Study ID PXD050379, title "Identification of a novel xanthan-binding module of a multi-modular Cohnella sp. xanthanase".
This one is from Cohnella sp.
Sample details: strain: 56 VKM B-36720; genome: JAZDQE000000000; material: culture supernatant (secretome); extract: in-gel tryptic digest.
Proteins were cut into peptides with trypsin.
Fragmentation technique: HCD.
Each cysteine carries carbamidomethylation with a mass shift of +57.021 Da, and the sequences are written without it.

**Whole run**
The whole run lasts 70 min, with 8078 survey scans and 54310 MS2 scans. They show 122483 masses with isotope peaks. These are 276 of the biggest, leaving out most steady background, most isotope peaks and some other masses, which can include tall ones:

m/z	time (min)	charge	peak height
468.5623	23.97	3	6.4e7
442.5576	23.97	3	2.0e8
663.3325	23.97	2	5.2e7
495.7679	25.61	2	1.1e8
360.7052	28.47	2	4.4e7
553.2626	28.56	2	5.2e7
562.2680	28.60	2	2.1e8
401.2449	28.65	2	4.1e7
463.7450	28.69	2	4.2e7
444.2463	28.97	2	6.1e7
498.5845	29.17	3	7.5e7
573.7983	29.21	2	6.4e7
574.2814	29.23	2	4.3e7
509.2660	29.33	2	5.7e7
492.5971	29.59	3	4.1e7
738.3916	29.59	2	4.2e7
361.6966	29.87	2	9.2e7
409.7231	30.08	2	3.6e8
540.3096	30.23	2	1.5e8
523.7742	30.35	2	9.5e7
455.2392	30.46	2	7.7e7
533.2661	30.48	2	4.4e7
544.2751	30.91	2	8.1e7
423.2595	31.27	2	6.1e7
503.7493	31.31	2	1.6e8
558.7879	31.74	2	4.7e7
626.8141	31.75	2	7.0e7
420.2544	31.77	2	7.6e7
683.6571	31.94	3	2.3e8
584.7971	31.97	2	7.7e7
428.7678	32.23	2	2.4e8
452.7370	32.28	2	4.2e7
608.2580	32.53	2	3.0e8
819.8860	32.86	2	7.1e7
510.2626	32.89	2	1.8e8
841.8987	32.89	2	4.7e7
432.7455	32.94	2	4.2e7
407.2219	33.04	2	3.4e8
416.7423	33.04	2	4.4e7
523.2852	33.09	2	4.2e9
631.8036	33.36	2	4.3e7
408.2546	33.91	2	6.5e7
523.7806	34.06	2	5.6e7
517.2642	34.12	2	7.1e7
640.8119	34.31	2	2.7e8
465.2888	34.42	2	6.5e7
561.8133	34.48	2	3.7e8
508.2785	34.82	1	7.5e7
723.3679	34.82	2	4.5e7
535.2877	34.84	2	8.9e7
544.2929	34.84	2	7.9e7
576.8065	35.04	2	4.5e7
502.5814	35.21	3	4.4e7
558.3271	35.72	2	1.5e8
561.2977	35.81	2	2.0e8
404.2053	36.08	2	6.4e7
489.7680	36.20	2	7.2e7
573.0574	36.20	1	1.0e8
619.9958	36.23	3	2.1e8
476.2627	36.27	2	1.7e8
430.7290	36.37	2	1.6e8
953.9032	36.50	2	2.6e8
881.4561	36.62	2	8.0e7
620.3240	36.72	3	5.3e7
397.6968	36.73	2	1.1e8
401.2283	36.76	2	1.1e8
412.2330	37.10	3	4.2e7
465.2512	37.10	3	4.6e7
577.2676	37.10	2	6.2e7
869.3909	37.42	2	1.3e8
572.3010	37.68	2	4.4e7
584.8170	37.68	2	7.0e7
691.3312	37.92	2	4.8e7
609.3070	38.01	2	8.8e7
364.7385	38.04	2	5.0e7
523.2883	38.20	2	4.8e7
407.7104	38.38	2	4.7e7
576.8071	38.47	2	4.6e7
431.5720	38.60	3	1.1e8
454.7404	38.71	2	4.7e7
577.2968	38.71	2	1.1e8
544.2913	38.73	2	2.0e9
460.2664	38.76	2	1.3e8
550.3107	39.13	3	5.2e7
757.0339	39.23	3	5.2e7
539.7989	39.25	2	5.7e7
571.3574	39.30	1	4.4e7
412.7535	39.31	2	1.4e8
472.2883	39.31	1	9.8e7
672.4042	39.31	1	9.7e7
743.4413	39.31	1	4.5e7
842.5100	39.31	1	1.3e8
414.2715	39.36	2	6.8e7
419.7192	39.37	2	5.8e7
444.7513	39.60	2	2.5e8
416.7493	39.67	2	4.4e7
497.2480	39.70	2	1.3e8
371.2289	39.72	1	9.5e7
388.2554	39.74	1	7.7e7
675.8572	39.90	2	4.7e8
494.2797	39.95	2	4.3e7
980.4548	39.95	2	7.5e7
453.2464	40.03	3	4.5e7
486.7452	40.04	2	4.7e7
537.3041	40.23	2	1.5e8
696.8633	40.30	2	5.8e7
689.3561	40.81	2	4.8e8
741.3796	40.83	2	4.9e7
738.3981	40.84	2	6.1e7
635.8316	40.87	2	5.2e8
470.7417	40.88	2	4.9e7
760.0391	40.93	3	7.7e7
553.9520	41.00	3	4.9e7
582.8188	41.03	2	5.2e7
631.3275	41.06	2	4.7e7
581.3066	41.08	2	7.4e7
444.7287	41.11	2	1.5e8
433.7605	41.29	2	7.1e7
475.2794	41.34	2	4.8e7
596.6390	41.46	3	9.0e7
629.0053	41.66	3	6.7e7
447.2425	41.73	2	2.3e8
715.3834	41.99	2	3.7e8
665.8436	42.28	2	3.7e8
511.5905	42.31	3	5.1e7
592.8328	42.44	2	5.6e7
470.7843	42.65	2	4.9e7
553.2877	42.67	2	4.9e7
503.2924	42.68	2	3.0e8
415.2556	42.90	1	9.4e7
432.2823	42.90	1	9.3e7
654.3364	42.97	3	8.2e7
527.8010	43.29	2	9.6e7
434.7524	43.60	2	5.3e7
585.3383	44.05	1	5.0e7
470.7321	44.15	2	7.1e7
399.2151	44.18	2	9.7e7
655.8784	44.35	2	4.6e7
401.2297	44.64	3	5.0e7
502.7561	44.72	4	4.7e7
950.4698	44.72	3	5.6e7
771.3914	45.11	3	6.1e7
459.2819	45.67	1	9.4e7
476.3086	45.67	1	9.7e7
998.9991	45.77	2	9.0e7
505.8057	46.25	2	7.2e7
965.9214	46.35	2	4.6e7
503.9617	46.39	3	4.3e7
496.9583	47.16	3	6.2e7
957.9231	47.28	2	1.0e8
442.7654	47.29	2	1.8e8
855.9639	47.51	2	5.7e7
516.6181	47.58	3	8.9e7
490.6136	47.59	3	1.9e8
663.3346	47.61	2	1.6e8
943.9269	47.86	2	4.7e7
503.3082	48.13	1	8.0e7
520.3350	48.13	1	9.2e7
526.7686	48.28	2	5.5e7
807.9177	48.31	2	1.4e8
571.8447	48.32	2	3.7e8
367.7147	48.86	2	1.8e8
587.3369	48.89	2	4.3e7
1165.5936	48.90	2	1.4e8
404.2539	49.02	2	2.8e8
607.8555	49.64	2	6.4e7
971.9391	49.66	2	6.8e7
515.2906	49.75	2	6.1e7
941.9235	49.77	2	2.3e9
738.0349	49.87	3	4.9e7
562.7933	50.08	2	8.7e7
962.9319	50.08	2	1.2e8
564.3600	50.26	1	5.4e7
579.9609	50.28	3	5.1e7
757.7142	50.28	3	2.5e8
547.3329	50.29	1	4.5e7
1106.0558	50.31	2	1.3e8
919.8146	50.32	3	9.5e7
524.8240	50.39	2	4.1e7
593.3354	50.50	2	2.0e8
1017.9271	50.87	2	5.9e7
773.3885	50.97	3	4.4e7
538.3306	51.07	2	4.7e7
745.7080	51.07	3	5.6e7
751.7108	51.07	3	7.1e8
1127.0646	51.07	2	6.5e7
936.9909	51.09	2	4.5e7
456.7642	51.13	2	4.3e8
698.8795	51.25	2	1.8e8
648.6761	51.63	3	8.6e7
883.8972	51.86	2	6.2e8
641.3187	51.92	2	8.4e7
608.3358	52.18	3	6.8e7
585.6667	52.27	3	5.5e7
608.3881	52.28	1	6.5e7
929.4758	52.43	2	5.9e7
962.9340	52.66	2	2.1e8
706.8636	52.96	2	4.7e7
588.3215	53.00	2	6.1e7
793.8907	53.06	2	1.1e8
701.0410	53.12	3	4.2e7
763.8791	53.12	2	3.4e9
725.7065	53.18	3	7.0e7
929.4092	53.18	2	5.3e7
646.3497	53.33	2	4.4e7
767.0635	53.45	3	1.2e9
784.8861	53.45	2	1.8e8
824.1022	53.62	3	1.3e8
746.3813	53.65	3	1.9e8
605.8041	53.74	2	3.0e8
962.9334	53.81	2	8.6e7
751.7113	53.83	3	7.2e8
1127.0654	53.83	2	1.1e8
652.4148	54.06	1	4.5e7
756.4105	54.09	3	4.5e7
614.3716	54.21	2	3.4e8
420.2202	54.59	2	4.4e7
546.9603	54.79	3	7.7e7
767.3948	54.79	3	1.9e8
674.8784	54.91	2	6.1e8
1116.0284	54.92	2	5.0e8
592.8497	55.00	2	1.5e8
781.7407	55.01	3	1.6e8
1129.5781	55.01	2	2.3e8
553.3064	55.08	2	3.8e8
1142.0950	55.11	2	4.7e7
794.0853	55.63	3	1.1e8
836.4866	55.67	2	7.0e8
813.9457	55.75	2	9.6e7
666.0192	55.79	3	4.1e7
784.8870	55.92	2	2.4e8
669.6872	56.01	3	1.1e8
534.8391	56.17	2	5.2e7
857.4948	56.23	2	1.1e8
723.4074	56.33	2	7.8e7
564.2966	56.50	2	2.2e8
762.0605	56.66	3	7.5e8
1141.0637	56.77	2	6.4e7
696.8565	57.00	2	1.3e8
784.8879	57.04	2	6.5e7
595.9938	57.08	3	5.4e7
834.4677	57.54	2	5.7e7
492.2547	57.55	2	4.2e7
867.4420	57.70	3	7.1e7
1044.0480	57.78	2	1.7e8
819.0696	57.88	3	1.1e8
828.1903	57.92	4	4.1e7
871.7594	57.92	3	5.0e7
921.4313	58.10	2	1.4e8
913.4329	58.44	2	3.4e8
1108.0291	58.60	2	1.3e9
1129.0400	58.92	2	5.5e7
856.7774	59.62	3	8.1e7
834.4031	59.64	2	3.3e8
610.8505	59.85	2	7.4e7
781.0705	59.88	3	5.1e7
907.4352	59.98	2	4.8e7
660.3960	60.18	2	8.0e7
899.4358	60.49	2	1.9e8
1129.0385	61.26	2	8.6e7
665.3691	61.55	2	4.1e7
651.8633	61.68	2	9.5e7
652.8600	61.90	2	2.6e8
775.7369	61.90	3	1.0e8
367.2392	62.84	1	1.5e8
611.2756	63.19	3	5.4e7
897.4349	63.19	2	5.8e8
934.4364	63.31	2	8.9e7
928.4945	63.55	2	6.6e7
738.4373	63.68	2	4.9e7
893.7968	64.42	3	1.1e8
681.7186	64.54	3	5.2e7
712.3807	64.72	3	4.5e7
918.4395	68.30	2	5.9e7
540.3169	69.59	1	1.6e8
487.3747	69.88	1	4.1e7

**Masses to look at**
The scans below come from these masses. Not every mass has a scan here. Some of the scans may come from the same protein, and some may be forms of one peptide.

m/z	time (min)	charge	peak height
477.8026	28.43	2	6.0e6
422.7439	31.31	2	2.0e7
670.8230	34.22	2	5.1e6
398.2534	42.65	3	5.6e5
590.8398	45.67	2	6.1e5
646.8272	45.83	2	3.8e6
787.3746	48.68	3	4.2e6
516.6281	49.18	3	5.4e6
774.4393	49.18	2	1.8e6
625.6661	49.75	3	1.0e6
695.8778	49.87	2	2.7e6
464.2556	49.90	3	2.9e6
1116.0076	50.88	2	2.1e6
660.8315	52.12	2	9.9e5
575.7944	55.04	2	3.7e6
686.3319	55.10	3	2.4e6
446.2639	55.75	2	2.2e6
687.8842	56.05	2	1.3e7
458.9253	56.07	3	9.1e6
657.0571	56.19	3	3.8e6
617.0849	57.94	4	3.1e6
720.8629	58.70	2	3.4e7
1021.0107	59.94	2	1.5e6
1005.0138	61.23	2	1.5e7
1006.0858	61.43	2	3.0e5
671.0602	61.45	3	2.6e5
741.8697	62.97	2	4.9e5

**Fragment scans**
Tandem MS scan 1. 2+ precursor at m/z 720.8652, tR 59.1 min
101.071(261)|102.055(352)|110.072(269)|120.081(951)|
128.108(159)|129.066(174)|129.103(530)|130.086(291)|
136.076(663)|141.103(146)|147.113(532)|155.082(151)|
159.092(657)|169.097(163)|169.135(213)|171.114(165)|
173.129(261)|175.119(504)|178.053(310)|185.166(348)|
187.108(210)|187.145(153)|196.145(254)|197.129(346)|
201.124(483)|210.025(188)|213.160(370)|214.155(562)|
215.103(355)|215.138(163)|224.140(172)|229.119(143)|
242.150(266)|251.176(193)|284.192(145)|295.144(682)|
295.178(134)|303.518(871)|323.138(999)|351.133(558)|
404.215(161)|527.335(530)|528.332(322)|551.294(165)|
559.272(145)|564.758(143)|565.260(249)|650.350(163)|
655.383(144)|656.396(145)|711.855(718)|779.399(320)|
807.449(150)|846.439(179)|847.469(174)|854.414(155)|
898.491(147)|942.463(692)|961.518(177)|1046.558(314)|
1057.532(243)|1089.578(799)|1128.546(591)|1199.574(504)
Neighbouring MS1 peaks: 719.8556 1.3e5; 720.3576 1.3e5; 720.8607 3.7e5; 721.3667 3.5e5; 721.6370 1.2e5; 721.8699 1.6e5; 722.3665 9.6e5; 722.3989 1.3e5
Best hit: QIAWYEVFAGEK
Probability correct: 99%
From: a variant or close relative of Isocitrate dehydrogenase [NADP] (icd, A0ABT6TD27, Cohnella hashimotonis)
Fragment ions:
101.071	a1
102.055	immonium E
120.081	immonium F
129.103	y1-H2O
130.086	y1-NH3
136.076	immonium Y
147.113	y1
159.092	immonium W
214.155	a2
224.140	b2-H2O
242.150	b2
295.178	b3-H2O
404.215	y4
650.350	y6
711.855	precursor-H2O^2+
779.399	y7
942.463	y8
1128.546	y9
1199.574	y10

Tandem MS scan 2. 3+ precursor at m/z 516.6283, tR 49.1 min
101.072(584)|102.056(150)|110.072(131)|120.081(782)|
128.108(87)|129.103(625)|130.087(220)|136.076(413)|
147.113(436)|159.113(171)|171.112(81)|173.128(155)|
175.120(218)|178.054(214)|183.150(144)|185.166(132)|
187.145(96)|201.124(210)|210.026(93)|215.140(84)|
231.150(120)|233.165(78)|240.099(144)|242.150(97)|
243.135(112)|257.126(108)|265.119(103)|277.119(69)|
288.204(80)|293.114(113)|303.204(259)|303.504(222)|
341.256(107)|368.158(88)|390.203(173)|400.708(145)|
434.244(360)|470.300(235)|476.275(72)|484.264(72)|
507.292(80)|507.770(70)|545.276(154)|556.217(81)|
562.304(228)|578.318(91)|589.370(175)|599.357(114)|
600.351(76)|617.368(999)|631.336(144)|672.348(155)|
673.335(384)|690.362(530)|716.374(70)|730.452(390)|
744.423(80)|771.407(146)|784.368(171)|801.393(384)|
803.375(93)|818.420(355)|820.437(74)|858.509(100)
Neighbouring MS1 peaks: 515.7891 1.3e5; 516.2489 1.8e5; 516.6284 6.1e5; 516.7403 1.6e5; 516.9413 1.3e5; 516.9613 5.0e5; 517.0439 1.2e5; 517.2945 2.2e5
Best hit: KVIEFLQQQMGVK
Probability correct: 99%
From: Isocitrate dehydrogenase [NADP] (icd, A0ABT6TD27, Cohnella hashimotonis)
Fragment ions:
101.072	immonium Q
102.056	immonium E
120.081	immonium F
129.103	y1-H2O
130.087	y1-NH3
147.113	y1
215.140	internal IE-CO
242.150	internal LQ
243.135	internal IE
257.126	internal QQ
277.119	internal EF
303.204	y3
341.256	b3
390.203	internal IEF
434.244	y4
470.300	b4
545.276	y5-NH3
562.304	y5
589.370	a5
599.357	b5-H2O
617.368	b5
673.335	y6-NH3
690.362	y6
730.452	b6
801.393	y7-NH3
818.420	y7
858.509	b7

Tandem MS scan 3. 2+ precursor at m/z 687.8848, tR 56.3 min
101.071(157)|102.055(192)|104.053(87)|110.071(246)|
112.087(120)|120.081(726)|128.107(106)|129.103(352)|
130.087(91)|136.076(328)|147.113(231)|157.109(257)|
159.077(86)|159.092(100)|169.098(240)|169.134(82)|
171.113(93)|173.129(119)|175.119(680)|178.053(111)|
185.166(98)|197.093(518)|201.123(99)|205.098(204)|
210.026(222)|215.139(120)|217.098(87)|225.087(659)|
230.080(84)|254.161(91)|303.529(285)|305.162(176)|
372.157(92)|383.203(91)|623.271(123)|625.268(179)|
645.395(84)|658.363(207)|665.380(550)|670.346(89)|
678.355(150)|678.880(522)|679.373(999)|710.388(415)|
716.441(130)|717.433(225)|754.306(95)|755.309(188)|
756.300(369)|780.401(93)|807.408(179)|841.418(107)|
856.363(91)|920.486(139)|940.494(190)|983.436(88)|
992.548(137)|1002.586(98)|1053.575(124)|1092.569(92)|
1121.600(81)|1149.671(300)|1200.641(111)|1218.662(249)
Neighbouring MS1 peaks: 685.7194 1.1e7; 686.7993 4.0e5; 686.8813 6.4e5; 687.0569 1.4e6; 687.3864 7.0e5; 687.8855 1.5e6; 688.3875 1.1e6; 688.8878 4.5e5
Best hit: RPELVDMVIFR
Probability correct: 99%
From: Isocitrate dehydrogenase [NADP] (icd, A0ABT6TD27, Cohnella hashimotonis)
Fragment ions:
102.055	immonium E
104.053	immonium M
112.087	immonium R-NH3
120.081	immonium F
157.109	y1-H2O
175.119	y1
254.161	b2
305.162	y2-NH3
383.203	b3
665.380	y5
678.880	precursor-H2O^2+
679.373	precursor-NH3^2+
710.388	b6
780.401	y6
841.418	b7
940.494	b8
992.548	y8
1053.575	b9
1121.600	y9
1200.641	b10
1218.662	y10

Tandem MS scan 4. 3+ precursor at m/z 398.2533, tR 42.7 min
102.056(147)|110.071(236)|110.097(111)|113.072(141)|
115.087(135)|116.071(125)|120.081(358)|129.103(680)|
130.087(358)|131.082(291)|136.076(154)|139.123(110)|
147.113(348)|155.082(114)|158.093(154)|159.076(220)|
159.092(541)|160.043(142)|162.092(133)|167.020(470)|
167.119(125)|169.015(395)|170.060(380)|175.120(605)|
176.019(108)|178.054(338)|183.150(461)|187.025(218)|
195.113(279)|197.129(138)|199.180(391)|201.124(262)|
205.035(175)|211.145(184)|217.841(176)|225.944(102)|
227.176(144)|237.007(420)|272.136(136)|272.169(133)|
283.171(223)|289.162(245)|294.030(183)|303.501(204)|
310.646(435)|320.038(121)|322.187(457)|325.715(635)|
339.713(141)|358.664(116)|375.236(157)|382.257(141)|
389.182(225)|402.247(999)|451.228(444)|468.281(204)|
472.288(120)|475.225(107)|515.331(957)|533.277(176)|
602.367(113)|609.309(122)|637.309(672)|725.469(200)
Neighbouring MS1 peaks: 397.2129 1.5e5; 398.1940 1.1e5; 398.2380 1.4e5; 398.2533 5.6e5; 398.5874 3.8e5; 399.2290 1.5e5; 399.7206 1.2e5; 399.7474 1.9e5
Best hit: PLKEPLLINR
Probability correct: 99%
From: M3 family oligoendopeptidase (KB449_04610, A0ABT6TD37, Cohnella hashimotonis)
Fragment ions:
102.056	immonium E
158.093	y1-NH3
175.120	y1
183.150	a2
211.145	b2
272.136	y2-NH3
283.171	b5^2+
289.162	y2
339.713	b6^2+
402.247	y3
468.281	b4
515.331	y4
725.469	y6

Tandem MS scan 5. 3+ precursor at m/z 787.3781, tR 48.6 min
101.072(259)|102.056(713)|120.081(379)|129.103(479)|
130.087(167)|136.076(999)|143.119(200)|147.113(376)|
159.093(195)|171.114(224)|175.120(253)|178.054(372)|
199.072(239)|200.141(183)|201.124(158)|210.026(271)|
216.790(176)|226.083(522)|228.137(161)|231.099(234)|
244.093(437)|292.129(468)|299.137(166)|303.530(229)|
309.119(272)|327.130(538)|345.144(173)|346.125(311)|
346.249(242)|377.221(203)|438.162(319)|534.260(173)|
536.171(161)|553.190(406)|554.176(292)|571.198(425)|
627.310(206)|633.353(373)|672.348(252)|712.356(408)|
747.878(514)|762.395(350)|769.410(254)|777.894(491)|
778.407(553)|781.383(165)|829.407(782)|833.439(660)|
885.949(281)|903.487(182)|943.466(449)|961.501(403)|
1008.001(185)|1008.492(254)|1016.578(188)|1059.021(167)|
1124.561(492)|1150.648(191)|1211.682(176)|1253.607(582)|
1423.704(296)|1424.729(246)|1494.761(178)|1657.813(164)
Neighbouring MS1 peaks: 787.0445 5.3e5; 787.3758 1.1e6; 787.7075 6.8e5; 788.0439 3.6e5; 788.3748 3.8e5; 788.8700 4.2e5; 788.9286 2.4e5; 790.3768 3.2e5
Best hit: ENTEDIYAGIEYQAETADAKK picked at isotope +1
Probability correct: 99%
From: Isocitrate dehydrogenase [NADP] (icd, A0ABT6TD27, Cohnella hashimotonis)
Fragment ions:
101.072	immonium Q
102.056	a1
129.103	y1-H2O
130.087	y1-NH3
136.076	immonium Y
143.119	internal GI-CO
147.113	y1
171.114	internal GI
200.141	internal AK
226.083	b2-H2O
231.099	internal TE
244.093	b2
292.129	internal YQ
327.130	b3-H2O
345.144	b3
346.125	internal TED
346.249	y3
534.260	internal IEYQ
571.198	b5-H2O
627.310	y11^2+
633.353	y6
712.356	y13^2+
747.878	y14^2+
762.395	y7
829.407	y15^2+
833.439	y8
885.949	y16^2+
943.466	y17^2+
961.501	y9
1008.001	y18^2+
1124.561	y10
1253.607	y11
1423.704	y13
1494.761	y14
1657.813	y15

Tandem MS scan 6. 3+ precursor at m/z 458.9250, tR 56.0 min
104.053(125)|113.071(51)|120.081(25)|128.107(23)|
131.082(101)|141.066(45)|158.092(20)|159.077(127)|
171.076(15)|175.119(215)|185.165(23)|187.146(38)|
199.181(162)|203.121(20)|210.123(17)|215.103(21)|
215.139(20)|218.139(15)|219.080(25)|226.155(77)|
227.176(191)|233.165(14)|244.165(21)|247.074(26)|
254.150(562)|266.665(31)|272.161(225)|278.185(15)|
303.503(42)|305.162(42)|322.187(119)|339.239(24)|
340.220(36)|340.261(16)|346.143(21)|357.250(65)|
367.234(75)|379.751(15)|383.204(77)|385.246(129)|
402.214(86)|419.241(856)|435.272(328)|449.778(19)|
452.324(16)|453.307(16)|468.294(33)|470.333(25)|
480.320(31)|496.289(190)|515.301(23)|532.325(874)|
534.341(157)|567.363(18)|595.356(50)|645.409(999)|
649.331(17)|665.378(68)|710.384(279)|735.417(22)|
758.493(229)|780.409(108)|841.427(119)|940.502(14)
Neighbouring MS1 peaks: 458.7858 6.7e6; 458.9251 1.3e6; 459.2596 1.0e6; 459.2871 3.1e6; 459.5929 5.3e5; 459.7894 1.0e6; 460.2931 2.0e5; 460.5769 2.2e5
The same neutral mass as scan 3, at another charge and at about the same time. Shared peaks include scan 3's b3, b6, b7, b8, y1, y5 and y6.
Best hit: RPELVDMVIFR
Probability correct: 99%
From: Isocitrate dehydrogenase [NADP] (icd, A0ABT6TD27, Cohnella hashimotonis)
Fragment ions:
104.053	immonium M
120.081	immonium F
158.092	y1-NH3
175.119	y1
218.139	y3^2+
305.162	y2-NH3
322.187	y2
346.143	internal VDM
383.204	b3
435.272	y3
468.294	a4
496.289	b4
534.341	y4
567.363	a5
595.356	b5
665.378	y5
710.384	b6
780.409	y6
841.427	b7
940.502	b8

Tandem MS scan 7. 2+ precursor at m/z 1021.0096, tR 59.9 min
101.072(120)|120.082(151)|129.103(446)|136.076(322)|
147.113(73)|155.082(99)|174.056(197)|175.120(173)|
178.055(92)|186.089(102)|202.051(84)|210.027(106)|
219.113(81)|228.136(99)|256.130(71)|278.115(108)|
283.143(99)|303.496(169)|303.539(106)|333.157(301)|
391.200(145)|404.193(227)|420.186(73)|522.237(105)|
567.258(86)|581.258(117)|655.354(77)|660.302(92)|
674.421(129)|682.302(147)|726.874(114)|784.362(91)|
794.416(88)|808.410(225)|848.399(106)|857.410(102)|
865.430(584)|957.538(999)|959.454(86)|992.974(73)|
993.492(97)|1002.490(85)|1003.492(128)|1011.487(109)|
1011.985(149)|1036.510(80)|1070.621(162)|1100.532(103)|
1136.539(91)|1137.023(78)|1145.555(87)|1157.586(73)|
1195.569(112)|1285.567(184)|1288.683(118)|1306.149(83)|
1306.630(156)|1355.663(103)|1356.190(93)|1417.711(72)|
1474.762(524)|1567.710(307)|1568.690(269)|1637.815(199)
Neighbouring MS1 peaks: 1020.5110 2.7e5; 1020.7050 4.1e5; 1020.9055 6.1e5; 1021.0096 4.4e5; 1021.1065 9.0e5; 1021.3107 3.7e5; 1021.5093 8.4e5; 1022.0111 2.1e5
Best hit: AFNAYGEW[Dioxidation]LPADTLTAIR
Probability correct: 90%
From: Isocitrate dehydrogenase [NADP] (icd, A0ABT6TD27, Cohnella hashimotonis)
Fragment ions:
120.082	immonium F
136.076	immonium Y
175.120	y1
219.113	b2
333.157	b3
404.193	b4
567.258	b5
674.421	y6
957.538	y9
1070.621	y10
1288.683	y11
1474.762	y13
1637.815	y14

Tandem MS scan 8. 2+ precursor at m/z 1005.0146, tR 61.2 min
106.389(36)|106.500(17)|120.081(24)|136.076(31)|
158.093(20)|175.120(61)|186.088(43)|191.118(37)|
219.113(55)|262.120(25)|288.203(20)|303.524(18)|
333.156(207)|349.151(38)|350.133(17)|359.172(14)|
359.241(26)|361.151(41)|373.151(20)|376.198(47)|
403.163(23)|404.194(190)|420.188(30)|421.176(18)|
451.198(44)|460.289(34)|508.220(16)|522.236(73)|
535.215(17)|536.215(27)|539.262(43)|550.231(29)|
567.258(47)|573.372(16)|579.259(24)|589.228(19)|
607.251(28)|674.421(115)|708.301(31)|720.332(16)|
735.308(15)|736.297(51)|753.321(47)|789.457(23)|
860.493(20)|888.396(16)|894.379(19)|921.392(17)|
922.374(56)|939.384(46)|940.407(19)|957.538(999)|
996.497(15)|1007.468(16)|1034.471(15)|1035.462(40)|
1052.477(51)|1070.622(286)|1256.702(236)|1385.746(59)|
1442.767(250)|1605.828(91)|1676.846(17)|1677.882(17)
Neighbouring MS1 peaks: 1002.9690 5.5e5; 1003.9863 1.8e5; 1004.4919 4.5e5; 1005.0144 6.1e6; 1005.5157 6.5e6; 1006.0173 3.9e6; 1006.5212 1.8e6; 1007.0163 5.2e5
Compared with scan 7, this peptide measures about 31.99 Da lighter. Recurring here: that scan's b2, b3, b4, b5, y1, y6, y9 and y10. Moved by the same mass: scan 7's y11 to 1256.702, y13 to 1442.767, y14 to 1605.828.
Best hit: AFNAYGEWLPADTLTAIR
Probability correct: 99%
From: Isocitrate dehydrogenase [NADP] (icd, A0ABT6TD27, Cohnella hashimotonis)
Fragment ions:
120.081	immonium F
136.076	immonium Y
158.093	y1-NH3
175.120	y1
186.088	internal NA
191.118	a2
219.113	b2
262.120	internal FN
288.203	y2
333.156	b3
349.151	internal NAY
350.133	internal YGE
359.241	y3
373.151	internal GEW
376.198	a4
404.194	b4
460.289	y4
536.215	internal YGEW
539.262	a5
550.231	b5-NH3
567.258	b5
573.372	y5
607.251	b6-NH3
674.421	y6
735.308	b7-H2O
736.297	b7-NH3
753.321	b7
860.493	y8
921.392	b8-H2O
922.374	b8-NH3
957.538	y9
996.497	precursor-NH3^2+
1034.471	b9-H2O
1035.462	b9-NH3
1052.477	b9
1070.622	y10
1256.702	y11
1385.746	y12
1442.767	y13
1605.828	y14

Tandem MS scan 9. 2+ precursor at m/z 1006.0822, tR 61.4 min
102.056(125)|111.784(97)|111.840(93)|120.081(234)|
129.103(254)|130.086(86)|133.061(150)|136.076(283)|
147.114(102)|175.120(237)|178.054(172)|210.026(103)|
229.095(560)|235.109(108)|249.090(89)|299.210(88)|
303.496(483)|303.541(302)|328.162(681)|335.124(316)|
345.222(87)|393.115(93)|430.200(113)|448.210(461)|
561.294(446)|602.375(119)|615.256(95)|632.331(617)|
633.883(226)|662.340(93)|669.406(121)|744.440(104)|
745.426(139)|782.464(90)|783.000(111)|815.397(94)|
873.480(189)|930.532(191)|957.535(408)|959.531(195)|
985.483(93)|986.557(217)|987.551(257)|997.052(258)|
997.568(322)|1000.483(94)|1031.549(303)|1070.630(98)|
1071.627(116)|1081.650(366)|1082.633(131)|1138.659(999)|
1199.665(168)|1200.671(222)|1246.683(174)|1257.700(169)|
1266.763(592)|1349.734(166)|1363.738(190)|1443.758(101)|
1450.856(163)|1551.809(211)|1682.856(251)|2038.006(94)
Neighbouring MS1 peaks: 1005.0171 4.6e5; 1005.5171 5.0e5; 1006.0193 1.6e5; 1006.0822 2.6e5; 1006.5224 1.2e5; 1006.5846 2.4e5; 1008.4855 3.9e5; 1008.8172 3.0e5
Best hit: [Acetyl]-EYIIAIKGPLTTPIGGGIR
Probability correct: 90%
From: Isocitrate dehydrogenase [NADP] (icd, A0ABT6TD27, Cohnella hashimotonis)
Fragment ions:
102.056	immonium E
136.076	immonium Y
175.120	y1
299.210	internal IKG
335.124	b2
345.222	y3
430.200	b3-H2O
448.210	b3
561.294	b4
632.331	b5
633.883	y13^2+
669.406	y7
930.532	b8
997.568	precursor-NH3^2+
1081.650	y11
1138.659	y12
1266.763	y13

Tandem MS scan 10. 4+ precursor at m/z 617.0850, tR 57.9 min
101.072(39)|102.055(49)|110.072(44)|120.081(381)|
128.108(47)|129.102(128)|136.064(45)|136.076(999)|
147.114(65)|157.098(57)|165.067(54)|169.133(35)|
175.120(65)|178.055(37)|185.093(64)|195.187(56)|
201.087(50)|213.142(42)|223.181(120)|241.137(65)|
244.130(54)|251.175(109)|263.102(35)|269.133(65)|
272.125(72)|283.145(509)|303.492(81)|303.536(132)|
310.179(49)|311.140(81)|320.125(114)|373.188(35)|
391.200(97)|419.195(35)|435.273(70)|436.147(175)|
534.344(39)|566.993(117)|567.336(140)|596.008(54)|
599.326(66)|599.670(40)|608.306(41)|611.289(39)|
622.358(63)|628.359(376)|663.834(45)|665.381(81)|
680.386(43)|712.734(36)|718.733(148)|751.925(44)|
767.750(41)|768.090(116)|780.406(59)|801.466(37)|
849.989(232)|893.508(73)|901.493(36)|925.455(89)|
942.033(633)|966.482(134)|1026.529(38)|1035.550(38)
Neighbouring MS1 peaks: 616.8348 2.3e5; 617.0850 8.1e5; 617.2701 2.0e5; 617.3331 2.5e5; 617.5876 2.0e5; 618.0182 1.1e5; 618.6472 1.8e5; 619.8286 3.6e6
Best hit: YFDGVPSPVKRPELVDMVIFR picked at isotope +1
Probability correct: 99%
From: Isocitrate dehydrogenase [NADP] (icd, A0ABT6TD27, Cohnella hashimotonis)
Fragment ions:
102.055	immonium E
120.081	immonium F
129.102	internal GV-CO
136.076	immonium Y
157.098	internal GV
175.120	y1
185.093	internal PS
263.102	internal FD
272.125	internal DGV
283.145	a2
311.140	b2
320.125	internal FDG
419.195	internal FDGV
435.273	y3
534.344	y4
566.993	y14^3+
596.008	y15^3+
628.359	y16^3+
663.834	b12-NH3^2+
665.381	y5
680.386	y18^3+
718.733	y19^3+
751.925	y12^2+
767.750	y20^3+
768.090	y20^3+ isotope
780.406	y6
801.466	y13^2+
849.989	y14^2+
893.508	y15^2+
942.033	y16^2+

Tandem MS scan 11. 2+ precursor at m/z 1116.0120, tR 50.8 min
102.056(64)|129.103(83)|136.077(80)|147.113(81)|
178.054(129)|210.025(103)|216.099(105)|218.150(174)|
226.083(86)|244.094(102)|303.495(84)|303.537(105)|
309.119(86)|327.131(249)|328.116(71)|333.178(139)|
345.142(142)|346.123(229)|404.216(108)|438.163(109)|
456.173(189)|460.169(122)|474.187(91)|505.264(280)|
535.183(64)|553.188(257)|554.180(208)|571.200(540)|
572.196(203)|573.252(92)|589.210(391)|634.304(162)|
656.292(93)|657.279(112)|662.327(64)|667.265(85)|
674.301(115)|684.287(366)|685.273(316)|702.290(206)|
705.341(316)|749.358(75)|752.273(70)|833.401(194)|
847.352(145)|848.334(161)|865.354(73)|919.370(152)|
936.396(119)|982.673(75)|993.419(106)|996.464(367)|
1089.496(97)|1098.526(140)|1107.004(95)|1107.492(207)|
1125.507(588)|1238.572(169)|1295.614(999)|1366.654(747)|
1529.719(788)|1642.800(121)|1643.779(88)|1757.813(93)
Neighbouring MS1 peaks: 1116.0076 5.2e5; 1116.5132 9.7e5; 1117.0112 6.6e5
Best hit: ENTEDIYAGIEYQAETADAK
Probability correct: 99%
From: Isocitrate dehydrogenase [NADP] (icd, A0ABT6TD27, Cohnella hashimotonis)
Fragment ions:
102.056	a1
129.103	y1-H2O
136.077	immonium Y
147.113	y1
216.099	a2
218.150	y2
226.083	b2-H2O
244.094	b2
327.131	b3-H2O
328.116	b3-NH3
333.178	y3
345.142	b3
346.123	internal TED
404.216	y4
456.173	b4-H2O
460.169	internal NTED
474.187	b4
505.264	y5
571.200	b5-H2O
589.210	b5
634.304	y6
674.301	a6
684.287	b6-H2O
685.273	b6-NH3
702.290	b6
705.341	y7
833.401	y8
847.352	b7-H2O
848.334	b7-NH3
865.354	b7
919.370	b8-NH3
936.396	b8
993.419	b9
996.464	y9
1107.004	precursor-H2O^2+
1107.492	precursor-NH3^2+
1125.507	y10
1295.614	y12
1366.654	y13
1529.719	y14
1642.800	y15
1757.813	y16

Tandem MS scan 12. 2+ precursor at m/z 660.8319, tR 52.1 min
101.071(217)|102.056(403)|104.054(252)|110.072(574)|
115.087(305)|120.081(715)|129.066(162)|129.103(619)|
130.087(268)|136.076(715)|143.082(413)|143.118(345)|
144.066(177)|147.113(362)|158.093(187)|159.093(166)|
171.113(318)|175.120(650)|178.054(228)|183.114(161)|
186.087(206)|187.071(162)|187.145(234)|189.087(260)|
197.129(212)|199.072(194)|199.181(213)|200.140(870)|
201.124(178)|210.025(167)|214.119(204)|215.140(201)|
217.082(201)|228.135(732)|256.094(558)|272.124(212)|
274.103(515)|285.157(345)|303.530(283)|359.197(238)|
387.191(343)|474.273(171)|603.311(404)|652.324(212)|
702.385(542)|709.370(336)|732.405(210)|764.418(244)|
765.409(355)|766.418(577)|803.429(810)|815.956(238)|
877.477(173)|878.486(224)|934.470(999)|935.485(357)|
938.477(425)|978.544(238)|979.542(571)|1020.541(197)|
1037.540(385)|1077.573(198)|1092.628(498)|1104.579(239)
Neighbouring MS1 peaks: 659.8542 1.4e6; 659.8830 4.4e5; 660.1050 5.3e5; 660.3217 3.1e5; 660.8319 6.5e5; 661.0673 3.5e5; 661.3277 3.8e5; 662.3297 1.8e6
Best hit: DTGLMTVEELGR
Probability correct: 99%
From: M3 family oligoendopeptidase (KB449_04610, A0ABT6TD37, Cohnella hashimotonis)
Fragment ions:
102.056	immonium E
104.054	immonium M
158.093	y1-NH3
175.120	y1
189.087	a2
199.072	b2-H2O
217.082	b2
256.094	b3-H2O
274.103	b3
359.197	a4
387.191	b4
474.273	y4
603.311	y5
652.324	precursor-NH3^2+
702.385	y6
803.429	y7
934.470	y8
1104.579	y10

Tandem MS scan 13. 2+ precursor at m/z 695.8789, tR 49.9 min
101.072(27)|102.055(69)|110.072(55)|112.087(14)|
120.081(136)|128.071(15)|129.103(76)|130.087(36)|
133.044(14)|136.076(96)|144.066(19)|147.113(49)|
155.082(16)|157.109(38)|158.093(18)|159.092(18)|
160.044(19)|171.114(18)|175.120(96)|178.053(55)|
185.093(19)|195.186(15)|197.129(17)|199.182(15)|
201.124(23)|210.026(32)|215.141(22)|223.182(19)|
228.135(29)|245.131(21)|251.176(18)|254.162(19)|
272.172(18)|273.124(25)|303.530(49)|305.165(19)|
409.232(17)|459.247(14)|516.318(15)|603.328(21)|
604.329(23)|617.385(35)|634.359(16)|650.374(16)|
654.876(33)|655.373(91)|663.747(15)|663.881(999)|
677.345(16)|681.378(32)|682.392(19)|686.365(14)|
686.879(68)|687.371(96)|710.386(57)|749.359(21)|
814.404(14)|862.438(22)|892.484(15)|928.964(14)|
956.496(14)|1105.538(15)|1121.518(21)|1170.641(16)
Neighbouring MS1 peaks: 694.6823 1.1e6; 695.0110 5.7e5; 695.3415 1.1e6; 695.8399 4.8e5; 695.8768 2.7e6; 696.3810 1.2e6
Relative to scan 3, this peptide measures about 15.99 Da heavier. The peaks in common include that scan's b2, b6 and y1. Shifted by that mass: that scan's b8 to 956.496, y5 to 681.378.
Best hit: RPELVDM[Oxidation]VIFR
Probability correct: 90%
From: Isocitrate dehydrogenase [NADP] (icd, A0ABT6TD27, Cohnella hashimotonis)
Fragment ions:
102.055	immonium E
112.087	immonium R-NH3
120.081	immonium F
157.109	y1-H2O
158.093	y1-NH3
175.120	y1
254.162	b2
305.165	y2-NH3
663.881	precursor-CH4SO^2+
681.378	y5
682.392	a6
686.879	precursor-H2O^2+
687.371	precursor-NH3^2+
710.386	b6
956.496	b8

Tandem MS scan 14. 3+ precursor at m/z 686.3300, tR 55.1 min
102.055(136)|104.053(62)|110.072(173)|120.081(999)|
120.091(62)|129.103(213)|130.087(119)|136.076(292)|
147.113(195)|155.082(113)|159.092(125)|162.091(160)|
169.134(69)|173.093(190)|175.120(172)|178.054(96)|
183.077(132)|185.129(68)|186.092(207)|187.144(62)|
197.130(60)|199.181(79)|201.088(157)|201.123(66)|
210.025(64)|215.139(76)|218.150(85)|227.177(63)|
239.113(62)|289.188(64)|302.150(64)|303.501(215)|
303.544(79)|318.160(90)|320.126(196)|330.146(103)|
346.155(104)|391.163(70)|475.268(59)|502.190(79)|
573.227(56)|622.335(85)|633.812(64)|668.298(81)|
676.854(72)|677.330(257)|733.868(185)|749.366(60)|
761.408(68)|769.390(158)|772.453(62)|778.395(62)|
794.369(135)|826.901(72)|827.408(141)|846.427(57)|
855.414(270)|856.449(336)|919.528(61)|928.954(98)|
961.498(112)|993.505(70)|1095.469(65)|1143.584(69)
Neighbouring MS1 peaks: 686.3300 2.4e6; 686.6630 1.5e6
Best hit: EAFGDALSSWHPHFWAAK
Probability correct: 99%
From: M3 family oligoendopeptidase (KB449_04610, A0ABT6TD37, Cohnella hashimotonis)
Fragment ions:
102.055	a1
110.072	immonium H
120.081	immonium F
129.103	y1-H2O
130.087	y1-NH3
147.113	y1
159.092	immonium W
173.093	a2
183.077	b2-H2O
185.129	internal AL
201.088	b2
201.123	y2-NH3
218.150	y2
289.188	y3
320.126	internal FGD
330.146	b3-H2O
391.163	internal AFGD
475.268	y4
502.190	b5-H2O
573.227	b6-H2O
622.335	y5
633.812	y10^2+
677.330	y11^2+
733.868	y12^2+
769.390	y13^2+
826.901	y14^2+
827.408	y14^2+ isotope
855.414	y15^2+
856.449	y7
928.954	y16^2+
993.505	y8

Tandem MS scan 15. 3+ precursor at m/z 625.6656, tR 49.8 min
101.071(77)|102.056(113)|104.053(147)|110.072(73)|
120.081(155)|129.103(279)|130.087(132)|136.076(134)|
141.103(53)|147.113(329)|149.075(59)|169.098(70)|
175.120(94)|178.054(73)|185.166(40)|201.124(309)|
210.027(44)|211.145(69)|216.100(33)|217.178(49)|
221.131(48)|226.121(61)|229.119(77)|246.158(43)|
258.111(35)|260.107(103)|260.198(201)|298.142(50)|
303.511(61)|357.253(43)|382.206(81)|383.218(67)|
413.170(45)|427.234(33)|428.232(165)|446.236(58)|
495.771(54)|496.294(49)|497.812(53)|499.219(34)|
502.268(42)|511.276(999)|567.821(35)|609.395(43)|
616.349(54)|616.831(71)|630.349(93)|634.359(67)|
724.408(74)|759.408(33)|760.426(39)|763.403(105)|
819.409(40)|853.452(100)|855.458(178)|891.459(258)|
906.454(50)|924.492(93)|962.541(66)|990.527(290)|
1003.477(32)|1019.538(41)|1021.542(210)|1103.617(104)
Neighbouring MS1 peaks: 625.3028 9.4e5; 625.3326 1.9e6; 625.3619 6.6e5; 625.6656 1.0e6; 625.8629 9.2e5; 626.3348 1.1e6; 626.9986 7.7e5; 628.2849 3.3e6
Best hit: MQLEKFELPQSGEPIK picked at isotope +1
Probability correct: 90%
From: Isocitrate dehydrogenase [NADP] (icd, A0ABT6TD27, Cohnella hashimotonis)
Fragment ions:
101.071	immonium Q
102.056	immonium E
104.053	immonium M
120.081	immonium F
129.103	y1-H2O
130.087	y1-NH3
147.113	y1
260.107	b2
260.198	y2
357.253	y3
428.232	y8^2+
499.219	internal PQSGE
630.349	y6
855.458	y8
906.454	b7
1019.538	b8

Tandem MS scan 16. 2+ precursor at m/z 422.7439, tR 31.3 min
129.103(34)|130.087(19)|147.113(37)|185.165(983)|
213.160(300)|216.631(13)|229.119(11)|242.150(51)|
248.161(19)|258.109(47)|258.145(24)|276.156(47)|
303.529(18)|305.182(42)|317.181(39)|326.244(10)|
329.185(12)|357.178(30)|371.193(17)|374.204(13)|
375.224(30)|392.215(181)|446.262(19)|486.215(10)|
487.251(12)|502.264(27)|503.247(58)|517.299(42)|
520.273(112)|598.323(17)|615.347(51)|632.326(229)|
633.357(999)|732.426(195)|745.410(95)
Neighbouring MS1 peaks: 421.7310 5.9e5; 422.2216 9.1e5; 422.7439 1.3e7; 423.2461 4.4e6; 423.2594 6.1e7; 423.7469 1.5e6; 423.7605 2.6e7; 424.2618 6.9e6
Best hit: VLDAAVEK
Probability correct: 99%
From: Isocitrate dehydrogenase [NADP] (icd, A0ABT6TD27, Cohnella hashimotonis)
Fragment ions:
129.103	y1-H2O
130.087	y1-NH3
147.113	y1
185.165	a2
213.160	b2
229.119	internal LD
242.150	internal AAV
258.109	internal DAA
258.145	y2-H2O
276.156	y2
357.178	internal DAAV
371.193	internal LDAA
375.224	y3
446.262	y4
517.299	y5
632.326	y6
745.410	y7

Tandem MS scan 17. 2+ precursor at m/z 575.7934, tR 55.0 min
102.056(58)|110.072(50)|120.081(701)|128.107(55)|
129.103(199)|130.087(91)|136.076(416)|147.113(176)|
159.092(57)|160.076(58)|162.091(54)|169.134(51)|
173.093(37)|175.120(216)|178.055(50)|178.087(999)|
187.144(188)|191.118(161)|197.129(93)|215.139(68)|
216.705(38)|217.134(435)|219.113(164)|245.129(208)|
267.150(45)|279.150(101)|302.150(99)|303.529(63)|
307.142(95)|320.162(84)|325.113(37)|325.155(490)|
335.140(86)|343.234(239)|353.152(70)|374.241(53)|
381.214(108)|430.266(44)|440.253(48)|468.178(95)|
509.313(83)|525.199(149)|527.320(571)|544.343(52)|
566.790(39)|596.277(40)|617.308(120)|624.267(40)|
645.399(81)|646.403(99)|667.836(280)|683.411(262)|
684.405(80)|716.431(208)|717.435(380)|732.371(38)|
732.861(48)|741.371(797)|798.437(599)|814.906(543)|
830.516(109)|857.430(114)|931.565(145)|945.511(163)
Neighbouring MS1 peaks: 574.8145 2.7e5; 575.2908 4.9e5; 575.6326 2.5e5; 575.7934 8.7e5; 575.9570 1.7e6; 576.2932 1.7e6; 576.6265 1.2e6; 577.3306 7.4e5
Best hit: [Acetyl]-YFDGVPSPVK
Probability correct: 85%
From: Isocitrate dehydrogenase [NADP] (icd, A0ABT6TD27, Cohnella hashimotonis)
Fragment ions:
120.081	immonium F
129.103	y1-H2O
130.087	y1-NH3
136.076	immonium Y
147.113	y1
169.134	internal VP-CO
178.087	a1
197.129	internal VP
325.155	a2
335.140	b2-H2O
343.234	y3
353.152	b2
381.214	internal VPSP
430.266	y4
468.178	b3
509.313	y5-H2O
525.199	b4
527.320	y5
566.790	precursor-H2O^2+
596.277	a5
624.267	b5
683.411	y7
798.437	y8
945.511	y9

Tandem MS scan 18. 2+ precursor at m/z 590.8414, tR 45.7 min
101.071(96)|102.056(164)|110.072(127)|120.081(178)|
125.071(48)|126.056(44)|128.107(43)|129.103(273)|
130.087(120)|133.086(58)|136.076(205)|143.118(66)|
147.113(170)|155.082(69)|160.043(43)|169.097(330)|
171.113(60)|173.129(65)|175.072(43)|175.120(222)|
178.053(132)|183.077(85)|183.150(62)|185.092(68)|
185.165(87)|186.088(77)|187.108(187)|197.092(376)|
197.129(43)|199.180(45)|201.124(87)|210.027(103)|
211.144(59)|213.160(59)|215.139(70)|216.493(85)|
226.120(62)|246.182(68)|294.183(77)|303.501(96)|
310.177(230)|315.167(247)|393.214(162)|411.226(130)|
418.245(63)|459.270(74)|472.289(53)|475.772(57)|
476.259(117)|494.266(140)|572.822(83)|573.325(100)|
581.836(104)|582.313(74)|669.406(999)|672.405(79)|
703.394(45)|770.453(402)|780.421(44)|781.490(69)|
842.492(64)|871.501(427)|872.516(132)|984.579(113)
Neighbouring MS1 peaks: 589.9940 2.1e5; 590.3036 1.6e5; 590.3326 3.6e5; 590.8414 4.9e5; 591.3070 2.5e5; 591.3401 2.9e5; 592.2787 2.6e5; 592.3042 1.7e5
Best hit: [Acetyl]-GPLTTPIGGGIR
Probability correct: 85%
From: Isocitrate dehydrogenase [NADP] (icd, A0ABT6TD27, Cohnella hashimotonis)
Fragment ions:
143.118	internal IG-CO
169.097	a2
171.113	internal IG
175.120	y1
183.150	internal PL-CO
197.092	b2
197.129	internal LT-H2O
211.144	internal PL
215.139	internal LT
310.177	b3
393.214	b4-H2O
411.226	b4
459.270	y5
494.266	b5-H2O
581.836	precursor-H2O^2+
669.406	y7
770.453	y8
871.501	y9
984.579	y10

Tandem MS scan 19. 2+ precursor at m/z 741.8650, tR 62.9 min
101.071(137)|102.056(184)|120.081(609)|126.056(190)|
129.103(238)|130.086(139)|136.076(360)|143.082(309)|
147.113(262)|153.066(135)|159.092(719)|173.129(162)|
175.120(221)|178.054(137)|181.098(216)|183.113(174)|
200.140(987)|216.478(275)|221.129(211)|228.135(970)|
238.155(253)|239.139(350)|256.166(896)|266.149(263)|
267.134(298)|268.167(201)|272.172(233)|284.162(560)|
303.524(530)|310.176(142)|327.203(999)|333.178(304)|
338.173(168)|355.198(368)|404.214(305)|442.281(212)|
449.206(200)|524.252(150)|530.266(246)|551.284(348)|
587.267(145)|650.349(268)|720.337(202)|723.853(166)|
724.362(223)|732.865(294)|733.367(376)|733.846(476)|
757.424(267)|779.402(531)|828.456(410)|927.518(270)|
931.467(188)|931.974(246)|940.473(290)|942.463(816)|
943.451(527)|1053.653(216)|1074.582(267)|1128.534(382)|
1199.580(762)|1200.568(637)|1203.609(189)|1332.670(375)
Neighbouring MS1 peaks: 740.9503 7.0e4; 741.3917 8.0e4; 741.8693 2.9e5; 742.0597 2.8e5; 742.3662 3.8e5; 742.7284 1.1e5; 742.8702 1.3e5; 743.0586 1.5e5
Best hit: [Acetyl]-QIAWYEVFAGEK
Probability correct: 25%
From: a variant or close relative of Isocitrate dehydrogenase [NADP] (icd, A0ABT6TD27, Cohnella hashimotonis), if the peptide is right
Fragment ions:
101.071	immonium Q
102.056	immonium E
120.081	immonium F
129.103	y1-H2O
130.086	y1-NH3
136.076	immonium Y
143.082	a1
147.113	y1
159.092	immonium W
256.166	a2
266.149	b2-H2O
267.134	b2-NH3
284.162	b2
327.203	a3
333.178	y3
338.173	b3-NH3
355.198	b3
404.214	y4
524.252	b4-NH3
551.284	y5
650.349	y6
732.865	precursor-H2O^2+
733.367	precursor-NH3^2+
779.402	y7
942.463	y8
1128.534	y9
1199.580	y10

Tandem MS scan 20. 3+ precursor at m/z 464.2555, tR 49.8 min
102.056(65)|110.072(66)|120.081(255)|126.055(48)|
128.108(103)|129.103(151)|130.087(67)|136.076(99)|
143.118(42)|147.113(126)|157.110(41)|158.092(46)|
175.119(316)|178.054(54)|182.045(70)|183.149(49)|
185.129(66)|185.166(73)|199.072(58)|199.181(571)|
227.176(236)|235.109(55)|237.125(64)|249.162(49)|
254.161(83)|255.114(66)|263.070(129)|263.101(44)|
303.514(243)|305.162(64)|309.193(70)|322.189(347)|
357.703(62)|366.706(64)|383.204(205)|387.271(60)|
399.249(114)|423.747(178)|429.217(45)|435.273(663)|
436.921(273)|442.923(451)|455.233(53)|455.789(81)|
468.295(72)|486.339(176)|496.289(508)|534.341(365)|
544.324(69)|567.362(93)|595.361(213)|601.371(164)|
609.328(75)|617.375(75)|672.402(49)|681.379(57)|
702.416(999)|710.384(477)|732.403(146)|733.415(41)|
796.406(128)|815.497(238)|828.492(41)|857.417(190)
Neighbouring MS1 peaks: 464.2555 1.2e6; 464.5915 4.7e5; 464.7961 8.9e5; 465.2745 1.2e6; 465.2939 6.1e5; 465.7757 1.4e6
Same neutral mass as scan 13, at another charge and at about the same time. Recurring here: scan 13's b2, b6, y1 and y5.
Best hit: RPELVDM[Oxidation]VIFR
Probability correct: 99%
From: Isocitrate dehydrogenase [NADP] (icd, A0ABT6TD27, Cohnella hashimotonis)
Fragment ions:
102.056	immonium E
120.081	immonium F
157.110	y1-H2O
158.092	y1-NH3
175.119	y1
254.161	b2
305.162	y2-NH3
322.189	y2
383.204	b3
429.217	b7^2+
435.273	y3
442.923	precursor-CH4SO^3+
468.295	a4
496.289	b4
534.341	y4
567.362	a5
595.361	b5
617.375	y5-CH4SO
681.379	y5
710.384	b6
732.403	y6-CH4SO
796.406	y6
857.417	b7

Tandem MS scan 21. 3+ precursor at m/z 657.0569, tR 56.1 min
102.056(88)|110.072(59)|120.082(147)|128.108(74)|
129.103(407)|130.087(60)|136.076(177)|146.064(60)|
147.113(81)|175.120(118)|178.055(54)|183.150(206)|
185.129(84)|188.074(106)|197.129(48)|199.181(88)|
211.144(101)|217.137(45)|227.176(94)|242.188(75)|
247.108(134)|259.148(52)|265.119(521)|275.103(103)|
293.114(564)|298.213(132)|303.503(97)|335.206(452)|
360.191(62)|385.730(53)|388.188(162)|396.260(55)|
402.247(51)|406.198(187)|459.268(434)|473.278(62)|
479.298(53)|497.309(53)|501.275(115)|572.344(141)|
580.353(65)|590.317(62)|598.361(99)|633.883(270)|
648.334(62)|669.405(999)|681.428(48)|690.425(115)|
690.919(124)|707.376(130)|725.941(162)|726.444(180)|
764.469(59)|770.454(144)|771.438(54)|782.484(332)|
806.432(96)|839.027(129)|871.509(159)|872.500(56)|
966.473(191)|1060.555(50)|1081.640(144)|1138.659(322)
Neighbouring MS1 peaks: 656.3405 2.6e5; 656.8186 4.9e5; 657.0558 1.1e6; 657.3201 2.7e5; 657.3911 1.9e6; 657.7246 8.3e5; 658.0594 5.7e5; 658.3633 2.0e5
Relative to scan 9, this peptide measures about 42.00 Da lighter. The peaks in common include that scan's y1, y7, y11, y12 and y13^2+. Moved by the same mass: scan 9's b5 to 590.317.
Best hit: EYIIAIKGPLTTPIGGGIR
Probability correct: 99%
From: Isocitrate dehydrogenase [NADP] (icd, A0ABT6TD27, Cohnella hashimotonis)
Fragment ions:
102.056	a1
136.076	immonium Y
175.120	y1
183.150	internal PL-CO
185.129	internal IA
199.181	internal II-CO
211.144	internal PL
227.176	internal II
242.188	internal IK
265.119	a2
275.103	b2-H2O
293.114	b2
298.213	internal IIA
335.206	y7^2+
385.730	y8^2+
388.188	b3-H2O
396.260	internal IKGP
402.247	y4
406.198	b3
459.268	y5
501.275	b4-H2O
590.317	b5
633.883	y13^2+
669.405	y7
690.425	y14^2+
725.941	y15^2+
726.444	y15^2+ isotope
770.454	y8
782.484	y16^2+
839.027	y17^2+
871.509	y9
1081.640	y11
1138.659	y12

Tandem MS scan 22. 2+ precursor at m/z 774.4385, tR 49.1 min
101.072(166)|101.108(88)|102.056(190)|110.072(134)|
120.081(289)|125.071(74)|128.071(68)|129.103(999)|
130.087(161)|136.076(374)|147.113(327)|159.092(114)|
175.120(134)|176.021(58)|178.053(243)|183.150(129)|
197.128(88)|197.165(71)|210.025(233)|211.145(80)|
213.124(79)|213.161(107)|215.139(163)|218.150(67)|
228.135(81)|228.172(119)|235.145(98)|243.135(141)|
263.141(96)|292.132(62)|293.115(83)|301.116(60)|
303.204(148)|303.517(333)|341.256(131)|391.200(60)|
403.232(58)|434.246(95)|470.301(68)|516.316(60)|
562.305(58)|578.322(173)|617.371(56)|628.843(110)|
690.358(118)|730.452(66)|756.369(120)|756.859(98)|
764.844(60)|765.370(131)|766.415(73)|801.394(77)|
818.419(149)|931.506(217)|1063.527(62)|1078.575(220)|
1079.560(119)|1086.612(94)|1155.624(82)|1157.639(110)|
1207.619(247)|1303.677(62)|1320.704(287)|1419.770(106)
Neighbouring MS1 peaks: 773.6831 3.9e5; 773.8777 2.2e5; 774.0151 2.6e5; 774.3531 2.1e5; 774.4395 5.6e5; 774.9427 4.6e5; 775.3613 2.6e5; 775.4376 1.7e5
The same neutral mass as scan 2, in a different charge state and at about the same time. The peaks in common include that scan's b5, b6, y1, y3, y4, y5, y6 and y7.
Best hit: KVIEFLQQQMGVK
Probability correct: 99%
From: Isocitrate dehydrogenase [NADP] (icd, A0ABT6TD27, Cohnella hashimotonis)
Fragment ions:
101.072	immonium Q
101.108	a1
102.056	immonium E
120.081	immonium F
129.103	y1-H2O
130.087	y1-NH3
147.113	y1
211.145	b2-NH3
228.172	b2
303.204	y3
341.256	b3
434.246	y4
470.301	b4
562.305	y5
617.371	b5
690.358	y6
730.452	b6
801.394	y7-NH3
818.419	y7
931.506	y8
1078.575	y9
1207.619	y10
1303.677	y11-NH3
1320.704	y11
1419.770	y12

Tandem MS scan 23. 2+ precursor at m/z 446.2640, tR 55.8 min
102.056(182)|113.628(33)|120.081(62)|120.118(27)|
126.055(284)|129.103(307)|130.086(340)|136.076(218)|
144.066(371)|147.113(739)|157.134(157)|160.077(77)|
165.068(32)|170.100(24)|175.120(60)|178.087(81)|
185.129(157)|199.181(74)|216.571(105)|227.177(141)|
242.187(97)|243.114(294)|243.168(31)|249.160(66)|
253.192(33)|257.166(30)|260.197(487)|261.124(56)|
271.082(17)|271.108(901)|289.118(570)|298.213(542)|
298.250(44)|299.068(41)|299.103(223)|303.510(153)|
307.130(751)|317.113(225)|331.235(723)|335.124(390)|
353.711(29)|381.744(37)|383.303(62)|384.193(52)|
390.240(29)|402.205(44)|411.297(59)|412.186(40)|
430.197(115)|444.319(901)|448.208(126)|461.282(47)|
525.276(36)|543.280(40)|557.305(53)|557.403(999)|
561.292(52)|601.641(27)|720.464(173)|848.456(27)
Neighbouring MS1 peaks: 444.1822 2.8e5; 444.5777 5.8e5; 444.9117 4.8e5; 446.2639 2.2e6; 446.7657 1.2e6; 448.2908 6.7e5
Compared with scan 9, the neutral mass is about 1119.64 Da lighter. The peaks in common include that scan's b2, b3 and b4.
Best hit: [Acetyl]-EYIIAIK
Probability correct: 85%
From: Isocitrate dehydrogenase [NADP] (icd, A0ABT6TD27, Cohnella hashimotonis)
Fragment ions:
102.056	immonium E
129.103	y1-H2O
130.086	y1-NH3
136.076	immonium Y
144.066	a1
147.113	y1
157.134	internal IA-CO
185.129	internal IA
199.181	internal II-CO
227.177	internal II
242.187	y2-H2O
243.168	y2-NH3
260.197	y2
298.213	internal IIA
307.130	a2
317.113	b2-H2O
331.235	y3
335.124	b2
390.240	internal YII
411.297	internal IIAI
430.197	b3-H2O
444.319	y4
448.208	b3
543.280	b4-H2O
557.403	y5
561.292	b4
720.464	y6

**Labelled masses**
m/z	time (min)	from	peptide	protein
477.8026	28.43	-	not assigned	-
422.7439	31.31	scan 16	VLDAAVEK	icd
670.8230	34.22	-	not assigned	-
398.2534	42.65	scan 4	PLKEPLLINR	M3 family oligoendopeptidase (A0ABT6TD37)
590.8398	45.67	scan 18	[Acetyl]-GPLTTPIGGGIR	icd
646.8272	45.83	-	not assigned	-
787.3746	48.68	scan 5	ENTEDIYAGIEYQAETADAKK picked at isotope +1	icd
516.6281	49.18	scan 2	KVIEFLQQQMGVK	icd
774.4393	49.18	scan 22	KVIEFLQQQMGVK	icd
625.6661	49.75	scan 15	MQLEKFELPQSGEPIK picked at isotope +1	icd
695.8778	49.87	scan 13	RPELVDM[Oxidation]VIFR	icd
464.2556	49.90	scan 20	RPELVDM[Oxidation]VIFR	icd
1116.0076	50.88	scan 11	ENTEDIYAGIEYQAETADAK	icd
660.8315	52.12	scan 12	DTGLMTVEELGR	M3 family oligoendopeptidase (A0ABT6TD37)
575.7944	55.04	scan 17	[Acetyl]-YFDGVPSPVK	icd
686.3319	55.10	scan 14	EAFGDALSSWHPHFWAAK	M3 family oligoendopeptidase (A0ABT6TD37)
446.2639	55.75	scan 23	[Acetyl]-EYIIAIK	icd
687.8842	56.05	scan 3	RPELVDMVIFR	icd
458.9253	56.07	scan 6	RPELVDMVIFR	icd
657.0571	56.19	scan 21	EYIIAIKGPLTTPIGGGIR	icd
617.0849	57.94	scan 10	YFDGVPSPVKRPELVDMVIFR picked at isotope +1	icd
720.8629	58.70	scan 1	QIAWYEVFAGEK	a variant or close relative of icd
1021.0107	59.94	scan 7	AFNAYGEW[Dioxidation]LPADTLTAIR	icd
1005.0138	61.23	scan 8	AFNAYGEWLPADTLTAIR	icd
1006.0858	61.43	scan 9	[Acetyl]-EYIIAIKGPLTTPIGGGIR	icd
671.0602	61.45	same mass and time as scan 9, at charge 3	[Acetyl]-EYIIAIKGPLTTPIGGGIR	icd
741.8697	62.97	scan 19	[Acetyl]-QIAWYEVFAGEK (only a guess)	a variant or close relative of icd, if the peptide is right

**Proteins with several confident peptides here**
- Scans 1, 2, 3, 5, 6, 7, 8, 9, 10, 11, 13, 15, 16, 17, 18, 20, 21, 22 and 23: 13 peptides of Isocitrate dehydrogenase [NADP] (icd, A0ABT6TD27, Cohnella hashimotonis) or of its close relatives. Scan 19 may belong here too.
- Scans 4, 12 and 14: 3 peptides of M3 family oligoendopeptidase (KB449_04610, A0ABT6TD37, Cohnella hashimotonis). These scans cover residues 251-260, 489-506 and 552-563 of its 596 residues.